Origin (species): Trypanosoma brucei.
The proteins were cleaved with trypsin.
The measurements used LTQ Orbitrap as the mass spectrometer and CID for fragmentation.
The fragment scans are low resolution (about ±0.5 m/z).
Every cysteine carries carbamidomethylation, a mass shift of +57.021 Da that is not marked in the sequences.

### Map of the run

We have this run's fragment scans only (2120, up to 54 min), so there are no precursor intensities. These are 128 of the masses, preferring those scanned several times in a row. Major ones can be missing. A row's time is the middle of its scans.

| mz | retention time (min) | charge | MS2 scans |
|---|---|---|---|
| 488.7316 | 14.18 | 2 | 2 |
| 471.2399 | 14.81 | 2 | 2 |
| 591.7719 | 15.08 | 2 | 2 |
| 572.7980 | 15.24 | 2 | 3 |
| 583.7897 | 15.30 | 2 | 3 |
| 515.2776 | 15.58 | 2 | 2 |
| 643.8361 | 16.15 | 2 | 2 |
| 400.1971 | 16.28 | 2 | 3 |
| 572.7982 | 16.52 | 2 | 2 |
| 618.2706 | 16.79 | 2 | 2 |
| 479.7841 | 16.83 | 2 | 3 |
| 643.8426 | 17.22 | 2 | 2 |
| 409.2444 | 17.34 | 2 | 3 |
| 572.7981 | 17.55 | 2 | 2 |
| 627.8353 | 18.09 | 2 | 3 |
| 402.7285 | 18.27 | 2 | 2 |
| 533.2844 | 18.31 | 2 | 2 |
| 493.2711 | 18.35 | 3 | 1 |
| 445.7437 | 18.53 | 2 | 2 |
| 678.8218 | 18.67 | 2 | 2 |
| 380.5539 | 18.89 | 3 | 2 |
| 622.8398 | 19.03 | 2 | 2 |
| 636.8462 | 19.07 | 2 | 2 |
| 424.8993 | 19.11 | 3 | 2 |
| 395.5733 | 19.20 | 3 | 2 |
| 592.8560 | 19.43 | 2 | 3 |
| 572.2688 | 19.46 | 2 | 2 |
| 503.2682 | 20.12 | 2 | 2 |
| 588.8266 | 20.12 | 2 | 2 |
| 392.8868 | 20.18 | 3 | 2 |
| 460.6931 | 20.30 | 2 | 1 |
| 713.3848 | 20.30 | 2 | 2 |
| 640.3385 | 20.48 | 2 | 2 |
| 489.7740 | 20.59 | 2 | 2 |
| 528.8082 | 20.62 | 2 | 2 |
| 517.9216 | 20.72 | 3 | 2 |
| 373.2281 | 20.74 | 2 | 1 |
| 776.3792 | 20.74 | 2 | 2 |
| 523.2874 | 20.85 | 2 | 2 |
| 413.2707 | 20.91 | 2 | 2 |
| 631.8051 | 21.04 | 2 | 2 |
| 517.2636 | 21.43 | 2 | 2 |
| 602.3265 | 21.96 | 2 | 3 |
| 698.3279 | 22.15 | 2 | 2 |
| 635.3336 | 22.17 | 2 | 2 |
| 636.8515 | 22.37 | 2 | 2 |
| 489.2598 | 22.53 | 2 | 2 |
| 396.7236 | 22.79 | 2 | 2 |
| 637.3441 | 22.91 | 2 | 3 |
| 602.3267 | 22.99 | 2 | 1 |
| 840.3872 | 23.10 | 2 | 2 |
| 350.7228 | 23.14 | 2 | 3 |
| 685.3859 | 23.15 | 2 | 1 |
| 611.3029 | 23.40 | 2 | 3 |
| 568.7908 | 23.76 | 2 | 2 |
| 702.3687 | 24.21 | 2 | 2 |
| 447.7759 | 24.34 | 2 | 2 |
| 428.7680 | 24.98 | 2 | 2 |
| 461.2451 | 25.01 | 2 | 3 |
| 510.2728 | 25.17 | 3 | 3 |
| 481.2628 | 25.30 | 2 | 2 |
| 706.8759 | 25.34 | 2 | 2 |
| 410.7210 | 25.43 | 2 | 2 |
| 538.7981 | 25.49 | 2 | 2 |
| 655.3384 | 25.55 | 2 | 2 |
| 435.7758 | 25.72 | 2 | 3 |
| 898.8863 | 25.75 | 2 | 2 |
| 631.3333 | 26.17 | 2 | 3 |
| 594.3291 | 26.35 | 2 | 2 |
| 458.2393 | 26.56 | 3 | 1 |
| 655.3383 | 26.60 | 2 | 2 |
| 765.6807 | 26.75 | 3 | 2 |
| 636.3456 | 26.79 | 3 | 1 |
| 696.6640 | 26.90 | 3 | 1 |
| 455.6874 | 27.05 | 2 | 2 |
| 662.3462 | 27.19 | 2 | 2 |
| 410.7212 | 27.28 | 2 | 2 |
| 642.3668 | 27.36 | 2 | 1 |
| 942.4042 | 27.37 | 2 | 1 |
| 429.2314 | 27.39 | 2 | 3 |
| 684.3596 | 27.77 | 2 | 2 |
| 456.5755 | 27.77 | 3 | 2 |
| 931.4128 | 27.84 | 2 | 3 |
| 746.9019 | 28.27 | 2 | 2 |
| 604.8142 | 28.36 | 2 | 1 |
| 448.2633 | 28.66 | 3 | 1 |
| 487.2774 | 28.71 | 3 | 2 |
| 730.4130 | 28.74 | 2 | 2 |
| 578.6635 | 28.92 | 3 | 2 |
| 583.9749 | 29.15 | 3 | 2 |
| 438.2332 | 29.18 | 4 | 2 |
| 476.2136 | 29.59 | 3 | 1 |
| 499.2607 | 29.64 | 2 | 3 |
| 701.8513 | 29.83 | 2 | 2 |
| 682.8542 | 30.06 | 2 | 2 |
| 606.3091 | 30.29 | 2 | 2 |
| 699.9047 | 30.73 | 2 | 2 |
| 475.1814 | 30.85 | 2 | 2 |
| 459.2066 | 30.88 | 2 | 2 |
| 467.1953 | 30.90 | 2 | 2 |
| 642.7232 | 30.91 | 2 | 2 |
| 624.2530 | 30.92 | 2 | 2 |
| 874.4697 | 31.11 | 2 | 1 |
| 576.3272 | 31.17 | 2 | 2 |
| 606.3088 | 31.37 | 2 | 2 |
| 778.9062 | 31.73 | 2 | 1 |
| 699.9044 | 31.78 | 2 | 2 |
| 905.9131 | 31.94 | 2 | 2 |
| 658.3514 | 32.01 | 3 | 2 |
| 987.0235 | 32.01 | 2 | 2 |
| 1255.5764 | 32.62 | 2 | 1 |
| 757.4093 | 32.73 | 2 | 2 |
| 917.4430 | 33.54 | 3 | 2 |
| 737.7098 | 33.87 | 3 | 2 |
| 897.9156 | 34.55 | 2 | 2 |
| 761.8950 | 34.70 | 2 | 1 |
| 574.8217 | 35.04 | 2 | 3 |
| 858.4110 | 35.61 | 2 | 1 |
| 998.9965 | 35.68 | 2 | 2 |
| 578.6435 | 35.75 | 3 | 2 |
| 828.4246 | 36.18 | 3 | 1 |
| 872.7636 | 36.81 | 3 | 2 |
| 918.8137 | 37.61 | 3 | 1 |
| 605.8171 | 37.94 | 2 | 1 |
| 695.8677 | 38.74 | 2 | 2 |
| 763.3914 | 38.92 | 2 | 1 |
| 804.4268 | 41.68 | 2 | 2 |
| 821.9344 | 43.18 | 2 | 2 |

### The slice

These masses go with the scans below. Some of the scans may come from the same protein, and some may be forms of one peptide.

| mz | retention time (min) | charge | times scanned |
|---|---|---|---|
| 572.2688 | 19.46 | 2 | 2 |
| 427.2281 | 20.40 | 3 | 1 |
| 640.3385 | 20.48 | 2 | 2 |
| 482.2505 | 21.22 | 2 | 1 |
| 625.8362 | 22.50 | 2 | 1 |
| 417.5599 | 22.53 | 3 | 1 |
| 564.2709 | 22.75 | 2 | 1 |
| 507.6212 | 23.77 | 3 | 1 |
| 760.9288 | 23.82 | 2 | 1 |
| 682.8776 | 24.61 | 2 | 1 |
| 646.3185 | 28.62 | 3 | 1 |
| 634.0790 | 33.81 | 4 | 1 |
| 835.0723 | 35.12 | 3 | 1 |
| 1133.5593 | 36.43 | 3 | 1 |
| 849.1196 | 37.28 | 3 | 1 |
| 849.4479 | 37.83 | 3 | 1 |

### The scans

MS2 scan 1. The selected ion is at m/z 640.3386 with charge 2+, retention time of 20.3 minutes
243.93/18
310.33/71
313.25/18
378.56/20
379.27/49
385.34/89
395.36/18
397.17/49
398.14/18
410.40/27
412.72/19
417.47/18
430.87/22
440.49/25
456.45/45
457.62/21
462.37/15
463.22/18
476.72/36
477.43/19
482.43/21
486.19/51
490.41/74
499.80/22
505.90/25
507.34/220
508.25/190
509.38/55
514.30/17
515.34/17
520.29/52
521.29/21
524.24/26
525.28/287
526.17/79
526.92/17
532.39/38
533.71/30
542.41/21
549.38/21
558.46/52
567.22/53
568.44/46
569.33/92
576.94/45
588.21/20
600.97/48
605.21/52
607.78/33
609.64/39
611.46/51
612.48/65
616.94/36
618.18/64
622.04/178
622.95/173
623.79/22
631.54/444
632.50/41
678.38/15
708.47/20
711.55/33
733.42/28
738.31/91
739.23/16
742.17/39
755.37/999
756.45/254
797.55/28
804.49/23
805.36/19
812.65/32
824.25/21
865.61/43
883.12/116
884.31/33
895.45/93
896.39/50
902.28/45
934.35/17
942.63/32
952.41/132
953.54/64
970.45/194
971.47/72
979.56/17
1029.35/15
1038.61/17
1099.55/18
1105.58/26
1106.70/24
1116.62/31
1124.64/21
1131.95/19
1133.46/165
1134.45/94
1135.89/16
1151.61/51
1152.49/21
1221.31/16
Matched peaks: y3-H2O at 379.27, b3 at 385.34, y3 at 397.17, y3+i at 398.14, y4-H2O at 507.34, y4 at 525.28, y4+i at 526.17, b5 at 569.33, prec-H2O(2+) at 631.54, b7-NH3 at 738.31, b7-NH3+i at 739.23, b7 at 755.37, b7+i at 756.45, y8 at 895.45, y8+i at 896.39, b9-H2O at 952.41, b9 at 970.45, b9+i at 971.47, b10 at 1133.46, b10+i at 1134.45
Top hit: RVEALADQSYK, probability 99%
Source protein: pyruvate dehydrogenase (acetyl-transferring) (Tb10.389.0890, Q388X3)

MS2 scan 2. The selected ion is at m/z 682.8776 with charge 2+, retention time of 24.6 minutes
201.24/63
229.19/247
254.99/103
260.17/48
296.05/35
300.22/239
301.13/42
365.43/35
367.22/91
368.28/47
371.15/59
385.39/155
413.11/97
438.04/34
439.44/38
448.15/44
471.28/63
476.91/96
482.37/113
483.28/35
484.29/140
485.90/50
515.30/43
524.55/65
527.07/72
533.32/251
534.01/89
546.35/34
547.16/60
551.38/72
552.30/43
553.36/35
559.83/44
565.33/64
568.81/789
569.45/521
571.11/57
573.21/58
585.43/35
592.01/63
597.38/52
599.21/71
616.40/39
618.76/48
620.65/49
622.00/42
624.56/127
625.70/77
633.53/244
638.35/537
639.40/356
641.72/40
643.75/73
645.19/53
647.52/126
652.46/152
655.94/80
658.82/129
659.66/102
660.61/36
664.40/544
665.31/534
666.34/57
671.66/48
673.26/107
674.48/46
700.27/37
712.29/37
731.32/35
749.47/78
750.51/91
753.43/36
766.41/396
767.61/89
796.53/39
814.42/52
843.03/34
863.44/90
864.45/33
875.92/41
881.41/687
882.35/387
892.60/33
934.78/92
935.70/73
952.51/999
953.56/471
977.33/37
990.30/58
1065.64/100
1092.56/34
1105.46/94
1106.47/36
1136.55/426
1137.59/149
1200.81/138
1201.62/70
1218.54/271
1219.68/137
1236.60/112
Matched peaks: b2 at 229.19, y2 at 260.17, b3 at 300.22, b4 at 413.11, y8(2+) at 476.91, b5 at 484.29, y4-H2O or y9(2+) at 533.32, y4 at 551.38, y10(2+) at 568.81, b6 at 599.21, y11(2+) at 633.53, y5 at 638.35, y6-NH3 at 749.47, y6 at 766.41, b8 at 814.42, y7-H2O at 863.44, y7 at 881.41, y7+i at 882.35, y8 at 952.51, y8+i at 953.56, y9 at 1065.64, b10 at 1105.46, b10+i at 1106.47, y10 at 1136.55, y10+i at 1137.59, b11 at 1218.54, b11+i at 1219.68
Top hit: VEALADQSYKLK, probability 99%
Source protein: pyruvate dehydrogenase (acetyl-transferring) (Tb10.389.0890, Q388X3)

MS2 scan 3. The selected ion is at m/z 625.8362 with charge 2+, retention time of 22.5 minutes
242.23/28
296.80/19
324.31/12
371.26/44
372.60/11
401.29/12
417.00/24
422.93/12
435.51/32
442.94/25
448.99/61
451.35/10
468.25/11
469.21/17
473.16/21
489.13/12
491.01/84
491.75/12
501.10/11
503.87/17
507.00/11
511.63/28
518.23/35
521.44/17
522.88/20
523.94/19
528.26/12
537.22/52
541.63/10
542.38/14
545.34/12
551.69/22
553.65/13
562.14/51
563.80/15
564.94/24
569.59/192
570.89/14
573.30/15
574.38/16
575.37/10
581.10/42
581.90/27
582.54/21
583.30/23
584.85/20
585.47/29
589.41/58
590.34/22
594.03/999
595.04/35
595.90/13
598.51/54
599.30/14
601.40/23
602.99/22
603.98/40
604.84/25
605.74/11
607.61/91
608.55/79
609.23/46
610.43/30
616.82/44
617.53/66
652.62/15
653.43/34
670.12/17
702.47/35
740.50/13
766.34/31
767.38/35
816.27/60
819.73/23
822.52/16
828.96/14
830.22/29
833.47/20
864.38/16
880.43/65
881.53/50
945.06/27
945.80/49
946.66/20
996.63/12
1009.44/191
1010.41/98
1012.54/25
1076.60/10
Matched peaks: b2 at 242.23, b3 at 371.26, y9(2+) at 569.59, prec-H2O(2+) at 616.82, y5 at 653.43, y6 at 766.34, y7 at 880.43, y8 at 1009.44, y8+i at 1010.41
Top hit: IKENLAM[Oxidation]M[Oxidation]IR, probability 99%
Source protein: pyruvate dehydrogenase (acetyl-transferring) (Tb10.389.0890, Q388X3)

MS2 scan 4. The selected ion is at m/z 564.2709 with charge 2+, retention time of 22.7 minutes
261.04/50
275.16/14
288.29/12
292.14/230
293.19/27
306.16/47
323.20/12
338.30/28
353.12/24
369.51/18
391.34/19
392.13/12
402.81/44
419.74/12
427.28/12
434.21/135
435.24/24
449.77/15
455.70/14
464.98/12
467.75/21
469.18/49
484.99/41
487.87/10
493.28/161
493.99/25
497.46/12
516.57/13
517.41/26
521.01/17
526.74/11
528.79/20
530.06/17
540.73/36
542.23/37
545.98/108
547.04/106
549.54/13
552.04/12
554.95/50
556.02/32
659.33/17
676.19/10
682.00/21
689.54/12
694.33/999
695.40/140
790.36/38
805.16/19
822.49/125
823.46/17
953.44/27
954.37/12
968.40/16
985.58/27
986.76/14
Matched peaks: b3 at 306.16, y2 at 338.30, b4 at 434.21, b4+i at 435.24, y3 at 469.18, y7(2+) at 493.28, y5 at 694.33, y5+i at 695.40, b7 at 790.36, y6 at 822.49, y6+i at 823.46, b8 at 953.44, b8+i at 954.37, y7 at 985.58, y7+i at 986.76
Top hit: AAYQPQMYR, probability 99%
Source protein: pyruvate dehydrogenase (acetyl-transferring) (Tb10.389.0890, Q388X3)

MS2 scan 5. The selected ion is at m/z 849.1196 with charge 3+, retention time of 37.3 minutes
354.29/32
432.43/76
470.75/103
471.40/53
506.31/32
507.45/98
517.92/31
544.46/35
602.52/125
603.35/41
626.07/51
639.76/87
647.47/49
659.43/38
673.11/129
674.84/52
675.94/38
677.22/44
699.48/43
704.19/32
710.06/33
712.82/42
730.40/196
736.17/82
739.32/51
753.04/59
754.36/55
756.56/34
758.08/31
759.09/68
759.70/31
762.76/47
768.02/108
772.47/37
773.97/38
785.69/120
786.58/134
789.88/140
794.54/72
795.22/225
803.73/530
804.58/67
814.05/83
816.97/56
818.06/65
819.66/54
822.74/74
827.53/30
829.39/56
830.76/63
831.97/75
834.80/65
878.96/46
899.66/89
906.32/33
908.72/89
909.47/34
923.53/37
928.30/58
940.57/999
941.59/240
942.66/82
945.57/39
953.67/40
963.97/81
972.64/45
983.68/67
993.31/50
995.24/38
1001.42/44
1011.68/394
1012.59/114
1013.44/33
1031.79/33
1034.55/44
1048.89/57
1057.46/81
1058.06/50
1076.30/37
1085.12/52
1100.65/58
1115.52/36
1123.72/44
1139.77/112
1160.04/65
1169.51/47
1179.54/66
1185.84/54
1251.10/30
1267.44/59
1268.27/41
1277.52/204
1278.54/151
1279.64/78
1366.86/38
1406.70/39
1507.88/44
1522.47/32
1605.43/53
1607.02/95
Matched peaks: y9(2+) at 470.75, b4 at 471.40, y5 at 602.52, y5+i at 603.35, b12(2+) at 639.76, y7 at 730.40, b15(2+) at 768.02, b16(2+) at 803.73, b18-H2O(2+) at 899.66, b18(2+) at 908.72, y9 at 940.57, y9+i at 941.59, b20(2+) at 972.64, y10 at 1011.68, y10+i at 1012.59, b22(2+) at 1057.46, y11 at 1139.77, b11 at 1179.54, y14 at 1366.86, b14 at 1406.70
Top hit: VKENFYGGNGIVGAQAPLGAGLAWR, probability 99%
Source protein: pyruvate dehydrogenase (acetyl-transferring) (Tb10.389.0890, Q388X3)

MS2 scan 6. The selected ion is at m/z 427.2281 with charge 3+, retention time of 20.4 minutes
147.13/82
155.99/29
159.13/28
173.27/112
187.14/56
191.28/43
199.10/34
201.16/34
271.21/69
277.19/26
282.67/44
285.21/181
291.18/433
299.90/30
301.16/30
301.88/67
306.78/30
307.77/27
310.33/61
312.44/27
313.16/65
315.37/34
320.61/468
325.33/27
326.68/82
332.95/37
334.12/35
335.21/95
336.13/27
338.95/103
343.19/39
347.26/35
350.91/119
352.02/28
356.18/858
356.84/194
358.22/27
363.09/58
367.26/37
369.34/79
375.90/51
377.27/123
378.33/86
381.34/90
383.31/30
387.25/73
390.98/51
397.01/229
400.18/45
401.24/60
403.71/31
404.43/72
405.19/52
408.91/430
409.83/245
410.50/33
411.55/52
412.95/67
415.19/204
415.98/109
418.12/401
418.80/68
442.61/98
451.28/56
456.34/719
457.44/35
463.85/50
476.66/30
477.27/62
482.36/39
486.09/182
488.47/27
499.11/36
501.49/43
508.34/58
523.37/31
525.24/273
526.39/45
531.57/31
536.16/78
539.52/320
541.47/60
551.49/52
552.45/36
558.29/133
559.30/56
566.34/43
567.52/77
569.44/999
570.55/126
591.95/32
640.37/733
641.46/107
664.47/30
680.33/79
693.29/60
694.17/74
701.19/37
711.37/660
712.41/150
Matched peaks: y1 at 147.13, b5(2+) at 285.21, y5(2+) or b6(2+) at 320.61, y6(2+) at 356.18, b8(2+) at 442.61, b4 at 456.34, b4+i at 457.44, b9(2+) at 486.09, y4 at 525.24, y4+i at 526.39, b10-H2O(2+) at 558.29, b5 at 569.44, b5+i at 570.55, y5 or b6 at 640.37, y6 at 711.37, y6+i at 712.41
Top hit: RVEALADQSYK, probability 99%
Source protein: pyruvate dehydrogenase (acetyl-transferring) (Tb10.389.0890, Q388X3)

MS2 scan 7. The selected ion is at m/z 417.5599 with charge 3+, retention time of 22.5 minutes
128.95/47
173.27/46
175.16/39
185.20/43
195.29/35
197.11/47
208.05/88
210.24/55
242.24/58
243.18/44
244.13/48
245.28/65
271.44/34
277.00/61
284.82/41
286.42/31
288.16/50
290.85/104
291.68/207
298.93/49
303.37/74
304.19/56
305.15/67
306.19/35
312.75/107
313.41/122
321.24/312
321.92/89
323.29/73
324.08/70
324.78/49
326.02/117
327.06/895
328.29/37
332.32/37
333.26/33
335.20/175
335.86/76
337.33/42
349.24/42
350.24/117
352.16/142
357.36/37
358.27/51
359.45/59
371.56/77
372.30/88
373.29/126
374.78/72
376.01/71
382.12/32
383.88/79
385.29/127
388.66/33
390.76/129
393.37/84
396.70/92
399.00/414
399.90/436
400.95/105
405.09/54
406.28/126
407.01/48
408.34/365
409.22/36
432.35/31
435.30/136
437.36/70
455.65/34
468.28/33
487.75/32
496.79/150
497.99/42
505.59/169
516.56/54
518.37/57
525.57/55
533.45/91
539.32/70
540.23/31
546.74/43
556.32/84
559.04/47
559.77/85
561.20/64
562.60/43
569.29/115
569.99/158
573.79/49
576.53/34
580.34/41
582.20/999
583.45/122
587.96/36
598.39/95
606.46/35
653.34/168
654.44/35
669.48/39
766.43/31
The same neutral mass as scan 3, at another charge and at about the same time. Shared peaks include scan 3's b2, y5, y6 and y9(2+).
Matched peaks: y1 at 175.16, b2 at 242.24, y2 at 288.16, b5-H2O(2+) at 290.85, y5(2+) at 327.06, b6(2+) at 335.20, b7-H2O(2+) at 399.90, y3 at 435.30, y8(2+) at 505.59, y9(2+) at 569.29, y4 at 582.20, b5 at 598.39, y5 at 653.34, y5+i at 654.44, b6 at 669.48, y6 at 766.43
Top hit: IKENLAM[Oxidation]M[Oxidation]IR, probability 99%
Source protein: pyruvate dehydrogenase (acetyl-transferring) (Tb10.389.0890, Q388X3)

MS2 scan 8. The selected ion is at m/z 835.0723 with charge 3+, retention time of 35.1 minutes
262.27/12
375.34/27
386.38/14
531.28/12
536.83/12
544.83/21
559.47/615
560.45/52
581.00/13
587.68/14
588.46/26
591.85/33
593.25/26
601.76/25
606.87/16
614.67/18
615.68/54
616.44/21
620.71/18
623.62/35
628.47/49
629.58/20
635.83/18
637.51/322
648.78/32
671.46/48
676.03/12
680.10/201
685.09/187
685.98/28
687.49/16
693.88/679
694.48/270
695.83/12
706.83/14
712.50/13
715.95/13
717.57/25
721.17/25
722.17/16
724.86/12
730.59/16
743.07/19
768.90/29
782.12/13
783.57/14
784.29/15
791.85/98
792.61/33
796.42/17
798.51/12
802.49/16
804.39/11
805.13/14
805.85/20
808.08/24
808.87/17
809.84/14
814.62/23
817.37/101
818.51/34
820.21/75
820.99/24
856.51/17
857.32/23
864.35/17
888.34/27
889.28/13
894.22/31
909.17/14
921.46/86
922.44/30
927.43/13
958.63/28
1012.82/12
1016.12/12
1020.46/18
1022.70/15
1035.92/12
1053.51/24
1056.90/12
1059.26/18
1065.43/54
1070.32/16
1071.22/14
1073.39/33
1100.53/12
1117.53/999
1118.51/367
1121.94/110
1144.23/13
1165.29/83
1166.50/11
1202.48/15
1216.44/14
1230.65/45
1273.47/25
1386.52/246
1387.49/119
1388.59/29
Matched peaks: y3 at 375.34, y10(2+) at 559.47, y5 at 588.46, b10(2+) at 601.76, b11(2+) at 637.51, b12-H2O(2+) at 685.09, b12(2+) at 693.88, b14(2+) at 791.85, b7 at 888.34, b7+i at 889.28, y8 at 921.46, y8+i at 922.44, b17(2+) at 958.63, b9 at 1073.39, y10 at 1117.53, y10+i at 1118.51, b20(2+) at 1121.94, b21(2+) at 1165.29, y11 at 1230.65, b11 at 1273.47, b12 at 1386.52, b12+i at 1387.49
Top hit: GFCHLCIGQEAIPVGM[Oxidation]ENVLSR, probability 99%
Source protein: pyruvate dehydrogenase (acetyl-transferring) (Tb10.389.0890, Q388X3)

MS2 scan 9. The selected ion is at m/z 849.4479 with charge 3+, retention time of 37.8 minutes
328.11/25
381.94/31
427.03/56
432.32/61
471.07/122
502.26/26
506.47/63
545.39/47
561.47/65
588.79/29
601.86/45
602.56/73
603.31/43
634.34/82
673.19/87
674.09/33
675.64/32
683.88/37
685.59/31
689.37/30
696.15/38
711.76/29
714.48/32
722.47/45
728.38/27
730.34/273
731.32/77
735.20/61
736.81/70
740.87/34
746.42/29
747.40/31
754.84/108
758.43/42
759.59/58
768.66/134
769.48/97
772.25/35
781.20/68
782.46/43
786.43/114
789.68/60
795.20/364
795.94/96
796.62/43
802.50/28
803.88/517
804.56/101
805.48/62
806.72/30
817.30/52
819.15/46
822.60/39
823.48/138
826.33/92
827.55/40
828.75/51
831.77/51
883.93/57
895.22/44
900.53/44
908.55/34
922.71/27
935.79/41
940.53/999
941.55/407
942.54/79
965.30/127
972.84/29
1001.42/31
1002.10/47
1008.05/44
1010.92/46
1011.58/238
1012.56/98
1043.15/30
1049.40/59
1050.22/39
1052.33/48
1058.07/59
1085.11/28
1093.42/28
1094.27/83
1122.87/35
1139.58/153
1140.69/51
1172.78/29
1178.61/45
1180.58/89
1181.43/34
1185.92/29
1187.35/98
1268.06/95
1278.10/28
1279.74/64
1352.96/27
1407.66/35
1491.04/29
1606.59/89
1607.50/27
Compared with scan 5, the neutral mass is about 0.98 Da heavier. Recurring here: scan 5's b16(2+), y7, y9, y10 and y11.
Matched peaks: y3 at 432.32, b4 or y9(2+) at 471.07, y4 at 545.39, y13(2+) at 634.34, y6 at 673.19, y6+i at 674.09, y14(2+) at 683.88, y7 at 730.34, y7+i at 731.32, b15(2+) or y16(2+) at 768.66, b6 at 781.20, b16-H2O(2+) or b16-NH3(2+) at 795.20, b16(2+) at 803.88, y17(2+) or y8-NH3 at 826.33, y9 at 940.53, y9+i at 941.55, y20(2+) at 965.30, b21(2+) at 1001.42, y10 at 1011.58, y10+i at 1012.56, b22(2+) at 1058.07, y11 at 1139.58, y11+i at 1140.69, b11 at 1180.58, b11+i at 1181.43, b14 at 1407.66, b16 at 1606.59, b16+i at 1607.50
Top hit: VKENFYGGN[Deamidated]GIVGAQAPLGAGLAWR, probability 60%
Source protein: pyruvate dehydrogenase (acetyl-transferring) (Tb10.389.0890, Q388X3), if the peptide is right

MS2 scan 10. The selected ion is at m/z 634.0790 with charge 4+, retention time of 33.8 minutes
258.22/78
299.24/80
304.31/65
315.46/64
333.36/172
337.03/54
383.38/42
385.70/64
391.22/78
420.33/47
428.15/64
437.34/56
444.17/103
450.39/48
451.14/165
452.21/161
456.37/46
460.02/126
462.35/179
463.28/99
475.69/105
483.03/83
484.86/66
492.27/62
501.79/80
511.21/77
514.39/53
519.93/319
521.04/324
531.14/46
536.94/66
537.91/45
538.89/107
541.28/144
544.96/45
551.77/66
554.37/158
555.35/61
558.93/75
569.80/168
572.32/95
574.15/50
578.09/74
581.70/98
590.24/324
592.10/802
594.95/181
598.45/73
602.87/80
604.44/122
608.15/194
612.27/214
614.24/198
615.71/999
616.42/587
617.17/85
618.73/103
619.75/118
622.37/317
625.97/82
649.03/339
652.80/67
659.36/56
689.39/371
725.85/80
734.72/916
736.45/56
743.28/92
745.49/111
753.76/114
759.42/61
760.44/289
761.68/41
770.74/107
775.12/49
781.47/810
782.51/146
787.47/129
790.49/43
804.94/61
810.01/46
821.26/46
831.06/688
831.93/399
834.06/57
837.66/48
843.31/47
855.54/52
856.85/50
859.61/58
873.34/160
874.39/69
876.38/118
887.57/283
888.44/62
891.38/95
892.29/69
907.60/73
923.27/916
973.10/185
Matched peaks: y2-H2O at 258.22, y3 at 333.36, y4 at 462.35, b4 at 492.27, y5-H2O or b10(2+) at 572.32, y5 at 590.24, b16(3+) at 592.10, b17(3+) at 615.71, b18(3+) at 649.03, y6 at 689.39, b20(3+) at 734.72, y14(2+) at 745.49, y7 at 760.44, b14(2+) at 781.47, b15(2+) at 831.06, y8-H2O at 855.54, y8 at 873.34, y8+i at 874.39, b16(2+) at 887.57, b17(2+) at 923.27
Top hit: RGDYIP[Oxidation]GLRVDGMDVLAVQEGTR, probability 55%; RGDYIPGLRVDGM[Oxidation]DVLAVQEGTR, probability 45%
Source protein: pyruvate dehydrogenase (acetyl-transferring) (Tb10.389.0890, Q388X3)

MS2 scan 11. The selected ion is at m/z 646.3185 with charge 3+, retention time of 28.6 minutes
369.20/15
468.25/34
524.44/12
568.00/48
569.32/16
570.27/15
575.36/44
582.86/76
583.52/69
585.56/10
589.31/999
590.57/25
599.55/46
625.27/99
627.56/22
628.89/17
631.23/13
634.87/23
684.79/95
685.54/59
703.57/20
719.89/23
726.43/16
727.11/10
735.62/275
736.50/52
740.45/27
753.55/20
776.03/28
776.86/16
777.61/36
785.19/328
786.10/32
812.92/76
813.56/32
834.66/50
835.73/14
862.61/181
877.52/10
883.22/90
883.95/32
Matched peaks: b5 at 468.25, y15(3+) at 589.31, b11(2+) at 599.55, y11(2+) or b13(2+) at 684.79, y12(2+) at 735.62, y6 at 740.45, y13(2+) at 785.19, y14(2+) at 834.66, y15(2+) at 883.22
Top hit: GDPVVTGYRDHGLFM[Oxidation]TR, probability 99%
Source protein: pyruvate dehydrogenase (acetyl-transferring) (Tb10.389.0890, Q388X3)

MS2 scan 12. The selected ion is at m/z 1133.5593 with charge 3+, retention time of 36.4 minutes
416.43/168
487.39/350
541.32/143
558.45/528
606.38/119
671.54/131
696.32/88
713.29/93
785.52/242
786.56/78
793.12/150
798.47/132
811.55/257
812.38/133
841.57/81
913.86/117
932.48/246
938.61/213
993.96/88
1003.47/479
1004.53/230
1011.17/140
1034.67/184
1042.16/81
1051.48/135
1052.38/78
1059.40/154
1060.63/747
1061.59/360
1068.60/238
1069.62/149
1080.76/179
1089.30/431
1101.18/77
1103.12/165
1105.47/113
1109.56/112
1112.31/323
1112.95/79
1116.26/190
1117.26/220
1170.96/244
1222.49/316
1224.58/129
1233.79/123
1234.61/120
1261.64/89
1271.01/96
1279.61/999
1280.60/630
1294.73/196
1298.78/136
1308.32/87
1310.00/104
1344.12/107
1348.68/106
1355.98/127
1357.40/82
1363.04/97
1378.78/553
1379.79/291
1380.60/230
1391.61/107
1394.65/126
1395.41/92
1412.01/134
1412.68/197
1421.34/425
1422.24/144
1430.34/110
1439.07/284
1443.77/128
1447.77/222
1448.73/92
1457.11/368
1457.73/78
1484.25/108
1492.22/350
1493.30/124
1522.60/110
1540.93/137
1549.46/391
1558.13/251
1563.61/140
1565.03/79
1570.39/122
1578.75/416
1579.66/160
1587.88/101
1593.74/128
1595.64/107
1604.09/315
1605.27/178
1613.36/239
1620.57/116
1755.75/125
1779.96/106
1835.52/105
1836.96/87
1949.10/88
Matched peaks: y3 at 416.43, y4 at 487.39, y5-NH3 at 541.32, y5 at 558.45, y6 at 671.54, y7 at 785.52, y7+i at 786.56, b8 at 811.55, b8+i at 812.38, y8 at 932.48, y9 at 1003.47, y9+i at 1004.53, b20(2+) at 1011.17, b21-H2O(2+) or y20-H2O(2+) at 1051.48, b10 at 1059.40, y20(2+) or b21(2+) at 1060.63, y21(2+) at 1089.30, y22(2+) at 1170.96, b11 at 1222.49, b12-H2O or y11-H2O at 1261.64, y11 or b12 at 1279.61, y24(2+) at 1294.73, b25-H2O(2+) at 1298.78, y25(2+) at 1344.12, y12 at 1378.78, b13 at 1394.65, b27(2+) at 1421.34, b28-H2O(2+) at 1447.77, b28(2+) at 1457.11, b29(2+) at 1492.22, b15 at 1522.60, y30(2+) at 1578.75, b16 at 1593.74
Top hit: DKPSNVAVTFYGDGAANQGQVFEAM[Oxidation]NIAALQR, probability 99%
Source protein: pyruvate dehydrogenase (acetyl-transferring) (Tb10.389.0890, Q388X3)

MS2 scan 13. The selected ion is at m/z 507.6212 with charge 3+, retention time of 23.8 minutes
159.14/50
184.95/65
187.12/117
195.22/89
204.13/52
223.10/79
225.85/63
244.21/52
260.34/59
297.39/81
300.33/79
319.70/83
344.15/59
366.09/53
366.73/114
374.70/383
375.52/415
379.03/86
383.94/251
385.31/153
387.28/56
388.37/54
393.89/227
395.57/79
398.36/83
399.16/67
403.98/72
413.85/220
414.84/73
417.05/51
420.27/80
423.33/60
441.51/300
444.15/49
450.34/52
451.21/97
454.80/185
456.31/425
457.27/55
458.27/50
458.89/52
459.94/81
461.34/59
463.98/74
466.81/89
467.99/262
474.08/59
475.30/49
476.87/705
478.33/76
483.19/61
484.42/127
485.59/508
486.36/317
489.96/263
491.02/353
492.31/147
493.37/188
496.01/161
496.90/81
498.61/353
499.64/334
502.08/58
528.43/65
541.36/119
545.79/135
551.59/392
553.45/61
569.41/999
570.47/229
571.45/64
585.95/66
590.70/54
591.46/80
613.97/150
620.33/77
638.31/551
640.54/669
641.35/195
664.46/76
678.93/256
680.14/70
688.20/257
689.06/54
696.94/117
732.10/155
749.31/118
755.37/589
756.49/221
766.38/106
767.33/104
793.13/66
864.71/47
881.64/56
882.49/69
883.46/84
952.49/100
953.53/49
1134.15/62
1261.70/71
Against scan 2, this peptide measures about 156.10 Da heavier. The peaks in common include that scan's y2, y4, y5, y6, y7, y8 and y8(2+). Moved by the same mass: scan 2's b2 to 385.31 (b3 here), b3 to 456.31 (b4 here), b4 to 569.41 (b5 here), b5 to 640.54 (b6 here), b6 to 755.37 (b7 here).
Matched peaks: y2 at 260.34, y5(2+) at 319.70, y6(2+) at 383.94, b3 at 385.31, y7(2+) at 441.51, b4 at 456.31, b4+i at 457.27, y8-H2O(2+) at 467.99, y8(2+) at 476.87, b9(2+) at 485.59, a5 at 541.36, y4 at 551.59, b5 at 569.41, b5+i at 570.47, y5 at 638.31, b6 at 640.54, b6+i at 641.35, b12-H2O(2+) at 678.93, b12(2+) at 688.20, b7 at 755.37, b7+i at 756.49, y6 at 766.38, y7 at 881.64, b8 at 883.46, y8 at 952.49, b11 at 1261.70
Top hit: RVEALADQSYKLK, probability 99%
Source protein: pyruvate dehydrogenase (acetyl-transferring) (Tb10.389.0890, Q388X3)

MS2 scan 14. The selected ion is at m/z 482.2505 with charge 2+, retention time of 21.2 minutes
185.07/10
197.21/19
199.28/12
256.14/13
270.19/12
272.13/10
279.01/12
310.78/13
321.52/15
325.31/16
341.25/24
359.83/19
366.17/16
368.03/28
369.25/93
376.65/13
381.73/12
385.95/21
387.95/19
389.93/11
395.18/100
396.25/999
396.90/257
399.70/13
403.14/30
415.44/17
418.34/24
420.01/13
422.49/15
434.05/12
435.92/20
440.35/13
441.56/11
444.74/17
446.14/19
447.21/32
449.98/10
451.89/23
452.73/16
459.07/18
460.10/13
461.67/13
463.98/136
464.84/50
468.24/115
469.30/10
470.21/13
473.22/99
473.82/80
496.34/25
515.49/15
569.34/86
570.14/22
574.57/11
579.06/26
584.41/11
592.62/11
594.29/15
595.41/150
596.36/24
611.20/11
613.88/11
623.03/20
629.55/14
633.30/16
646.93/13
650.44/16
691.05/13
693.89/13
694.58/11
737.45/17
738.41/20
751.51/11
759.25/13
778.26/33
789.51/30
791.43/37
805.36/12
Matched peaks: a4 at 341.25, b4 at 369.25, y3 at 395.18, y7(2+) at 396.25, b5 at 468.24, b5+i at 469.30, prec-H2O(2+) at 473.22, y4 at 496.34, b6 at 569.34, b6+i at 570.14, y5 at 595.41, y5+i at 596.36, b8 at 789.51, y7 at 791.43
Top hit: GDPVVTGYR, probability 99%
Source protein: pyruvate dehydrogenase (acetyl-transferring) (Tb10.389.0890, Q388X3)

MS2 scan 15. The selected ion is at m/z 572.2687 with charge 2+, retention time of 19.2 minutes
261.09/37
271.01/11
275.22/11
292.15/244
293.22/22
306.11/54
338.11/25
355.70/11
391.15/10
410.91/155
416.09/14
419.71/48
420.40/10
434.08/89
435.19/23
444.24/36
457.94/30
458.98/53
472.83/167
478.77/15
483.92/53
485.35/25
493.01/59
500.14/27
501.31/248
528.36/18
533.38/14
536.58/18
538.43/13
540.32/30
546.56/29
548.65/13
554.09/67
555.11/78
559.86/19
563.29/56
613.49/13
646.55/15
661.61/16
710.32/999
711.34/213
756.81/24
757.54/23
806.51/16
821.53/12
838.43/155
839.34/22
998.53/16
Against scan 4, this peptide measures about 16.00 Da heavier. Shared peaks include that scan's b3, b4 and y2. Shifted by that mass, divided by the ion's charge: that scan's y3 to 485.35, y5 to 710.32, y6 to 838.43, y7(2+) to 501.31.
Matched peaks: b3 at 306.11, y2 at 338.11, y6(2+) at 419.71, b4 at 434.08, b4+i at 435.19, y3 at 485.35, y7(2+) at 501.31, prec-H2O(2+) at 563.29, y5 at 710.32, y5+i at 711.34, y6 at 838.43, y6+i at 839.34
Top hit: AAYQPQM[Oxidation]YR, probability 99%
Source protein: pyruvate dehydrogenase (acetyl-transferring) (Tb10.389.0890, Q388X3)

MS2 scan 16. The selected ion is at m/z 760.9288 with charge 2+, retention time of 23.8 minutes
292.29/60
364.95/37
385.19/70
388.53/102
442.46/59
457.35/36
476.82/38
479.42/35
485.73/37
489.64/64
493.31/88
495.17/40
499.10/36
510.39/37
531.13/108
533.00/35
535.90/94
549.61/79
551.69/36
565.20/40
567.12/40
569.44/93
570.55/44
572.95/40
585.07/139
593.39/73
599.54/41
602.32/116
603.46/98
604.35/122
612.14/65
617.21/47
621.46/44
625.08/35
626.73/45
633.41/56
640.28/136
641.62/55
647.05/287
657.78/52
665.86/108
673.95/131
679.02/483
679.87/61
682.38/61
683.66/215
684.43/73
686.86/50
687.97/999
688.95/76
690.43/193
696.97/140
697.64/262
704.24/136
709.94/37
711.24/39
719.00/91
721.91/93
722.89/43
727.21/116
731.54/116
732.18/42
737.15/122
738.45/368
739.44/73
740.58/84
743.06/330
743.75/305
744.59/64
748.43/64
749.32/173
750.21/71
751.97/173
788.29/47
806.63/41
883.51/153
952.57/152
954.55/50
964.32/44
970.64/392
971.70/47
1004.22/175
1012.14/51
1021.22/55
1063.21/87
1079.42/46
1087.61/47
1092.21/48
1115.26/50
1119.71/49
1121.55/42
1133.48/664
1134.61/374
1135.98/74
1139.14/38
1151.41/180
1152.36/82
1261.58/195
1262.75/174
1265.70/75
Same neutral mass as scan 13, in a different charge state and at about the same time. Shared peaks include that scan's b3, b5, b6, b8, b11, b12(2+) and y8.
Matched peaks: b3 at 385.19, y3 at 388.53, b5 at 569.44, b5+i at 570.55, b6 at 640.28, b12(2+) at 687.97, b7-NH3 at 738.45, b7-NH3+i at 739.44, y6-H2O at 748.43, y6-NH3 at 749.32, y6-NH3+i at 750.21, prec-H2O(2+) at 751.97, b8 at 883.51, y8 at 952.57, b9 at 970.64, b9+i at 971.70, b10 at 1133.48, b10+i at 1134.61, b11 at 1261.58, b11+i at 1262.75, y11 at 1265.70
Top hit: RVEALADQSYKLK, probability 99%
Source protein: pyruvate dehydrogenase (acetyl-transferring) (Tb10.389.0890, Q388X3)

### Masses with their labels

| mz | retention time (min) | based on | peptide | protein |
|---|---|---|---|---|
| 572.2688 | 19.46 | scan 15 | AAYQPQM[Oxidation]YR | pyruvate dehydrogenase (acetyl-transferring) (Q388X3) |
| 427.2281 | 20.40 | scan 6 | RVEALADQSYK | pyruvate dehydrogenase (acetyl-transferring) (Q388X3) |
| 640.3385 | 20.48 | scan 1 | RVEALADQSYK | pyruvate dehydrogenase (acetyl-transferring) (Q388X3) |
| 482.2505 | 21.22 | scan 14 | GDPVVTGYR | pyruvate dehydrogenase (acetyl-transferring) (Q388X3) |
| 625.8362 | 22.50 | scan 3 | IKENLAM[Oxidation]M[Oxidation]IR | pyruvate dehydrogenase (acetyl-transferring) (Q388X3) |
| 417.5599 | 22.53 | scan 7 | IKENLAM[Oxidation]M[Oxidation]IR | pyruvate dehydrogenase (acetyl-transferring) (Q388X3) |
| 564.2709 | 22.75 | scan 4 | AAYQPQMYR | pyruvate dehydrogenase (acetyl-transferring) (Q388X3) |
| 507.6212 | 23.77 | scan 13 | RVEALADQSYKLK | pyruvate dehydrogenase (acetyl-transferring) (Q388X3) |
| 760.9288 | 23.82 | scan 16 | RVEALADQSYKLK | pyruvate dehydrogenase (acetyl-transferring) (Q388X3) |
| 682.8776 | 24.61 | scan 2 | VEALADQSYKLK | pyruvate dehydrogenase (acetyl-transferring) (Q388X3) |
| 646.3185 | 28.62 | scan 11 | GDPVVTGYRDHGLFM[Oxidation]TR | pyruvate dehydrogenase (acetyl-transferring) (Q388X3) |
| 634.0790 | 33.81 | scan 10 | RGDYIP[Oxidation]GLRVDGMDVLAVQEGTR (site uncertain) | pyruvate dehydrogenase (acetyl-transferring) (Q388X3) |
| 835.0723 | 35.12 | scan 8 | GFCHLCIGQEAIPVGM[Oxidation]ENVLSR | pyruvate dehydrogenase (acetyl-transferring) (Q388X3) |
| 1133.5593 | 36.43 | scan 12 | DKPSNVAVTFYGDGAANQGQVFEAM[Oxidation]NIAALQR | pyruvate dehydrogenase (acetyl-transferring) (Q388X3) |
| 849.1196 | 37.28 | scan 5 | VKENFYGGNGIVGAQAPLGAGLAWR | pyruvate dehydrogenase (acetyl-transferring) (Q388X3) |
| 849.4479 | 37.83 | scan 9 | VKENFYGGN[Deamidated]GIVGAQAPLGAGLAWR (uncertain) | pyruvate dehydrogenase (acetyl-transferring) (Q388X3), if the peptide is right |

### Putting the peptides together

- Scans 1, 2, 3, 4, 5, 6, 7, 8, 10, 11, 12, 13, 14, 15 and 16: 11 peptides of pyruvate dehydrogenase (acetyl-transferring) (Tb10.389.0890, Q388X3). These scans cover residues 47-56, 59-71, 75-113, 144-168, 175-206 and 227-258 of its 378 residues. Scan 9 may belong here too.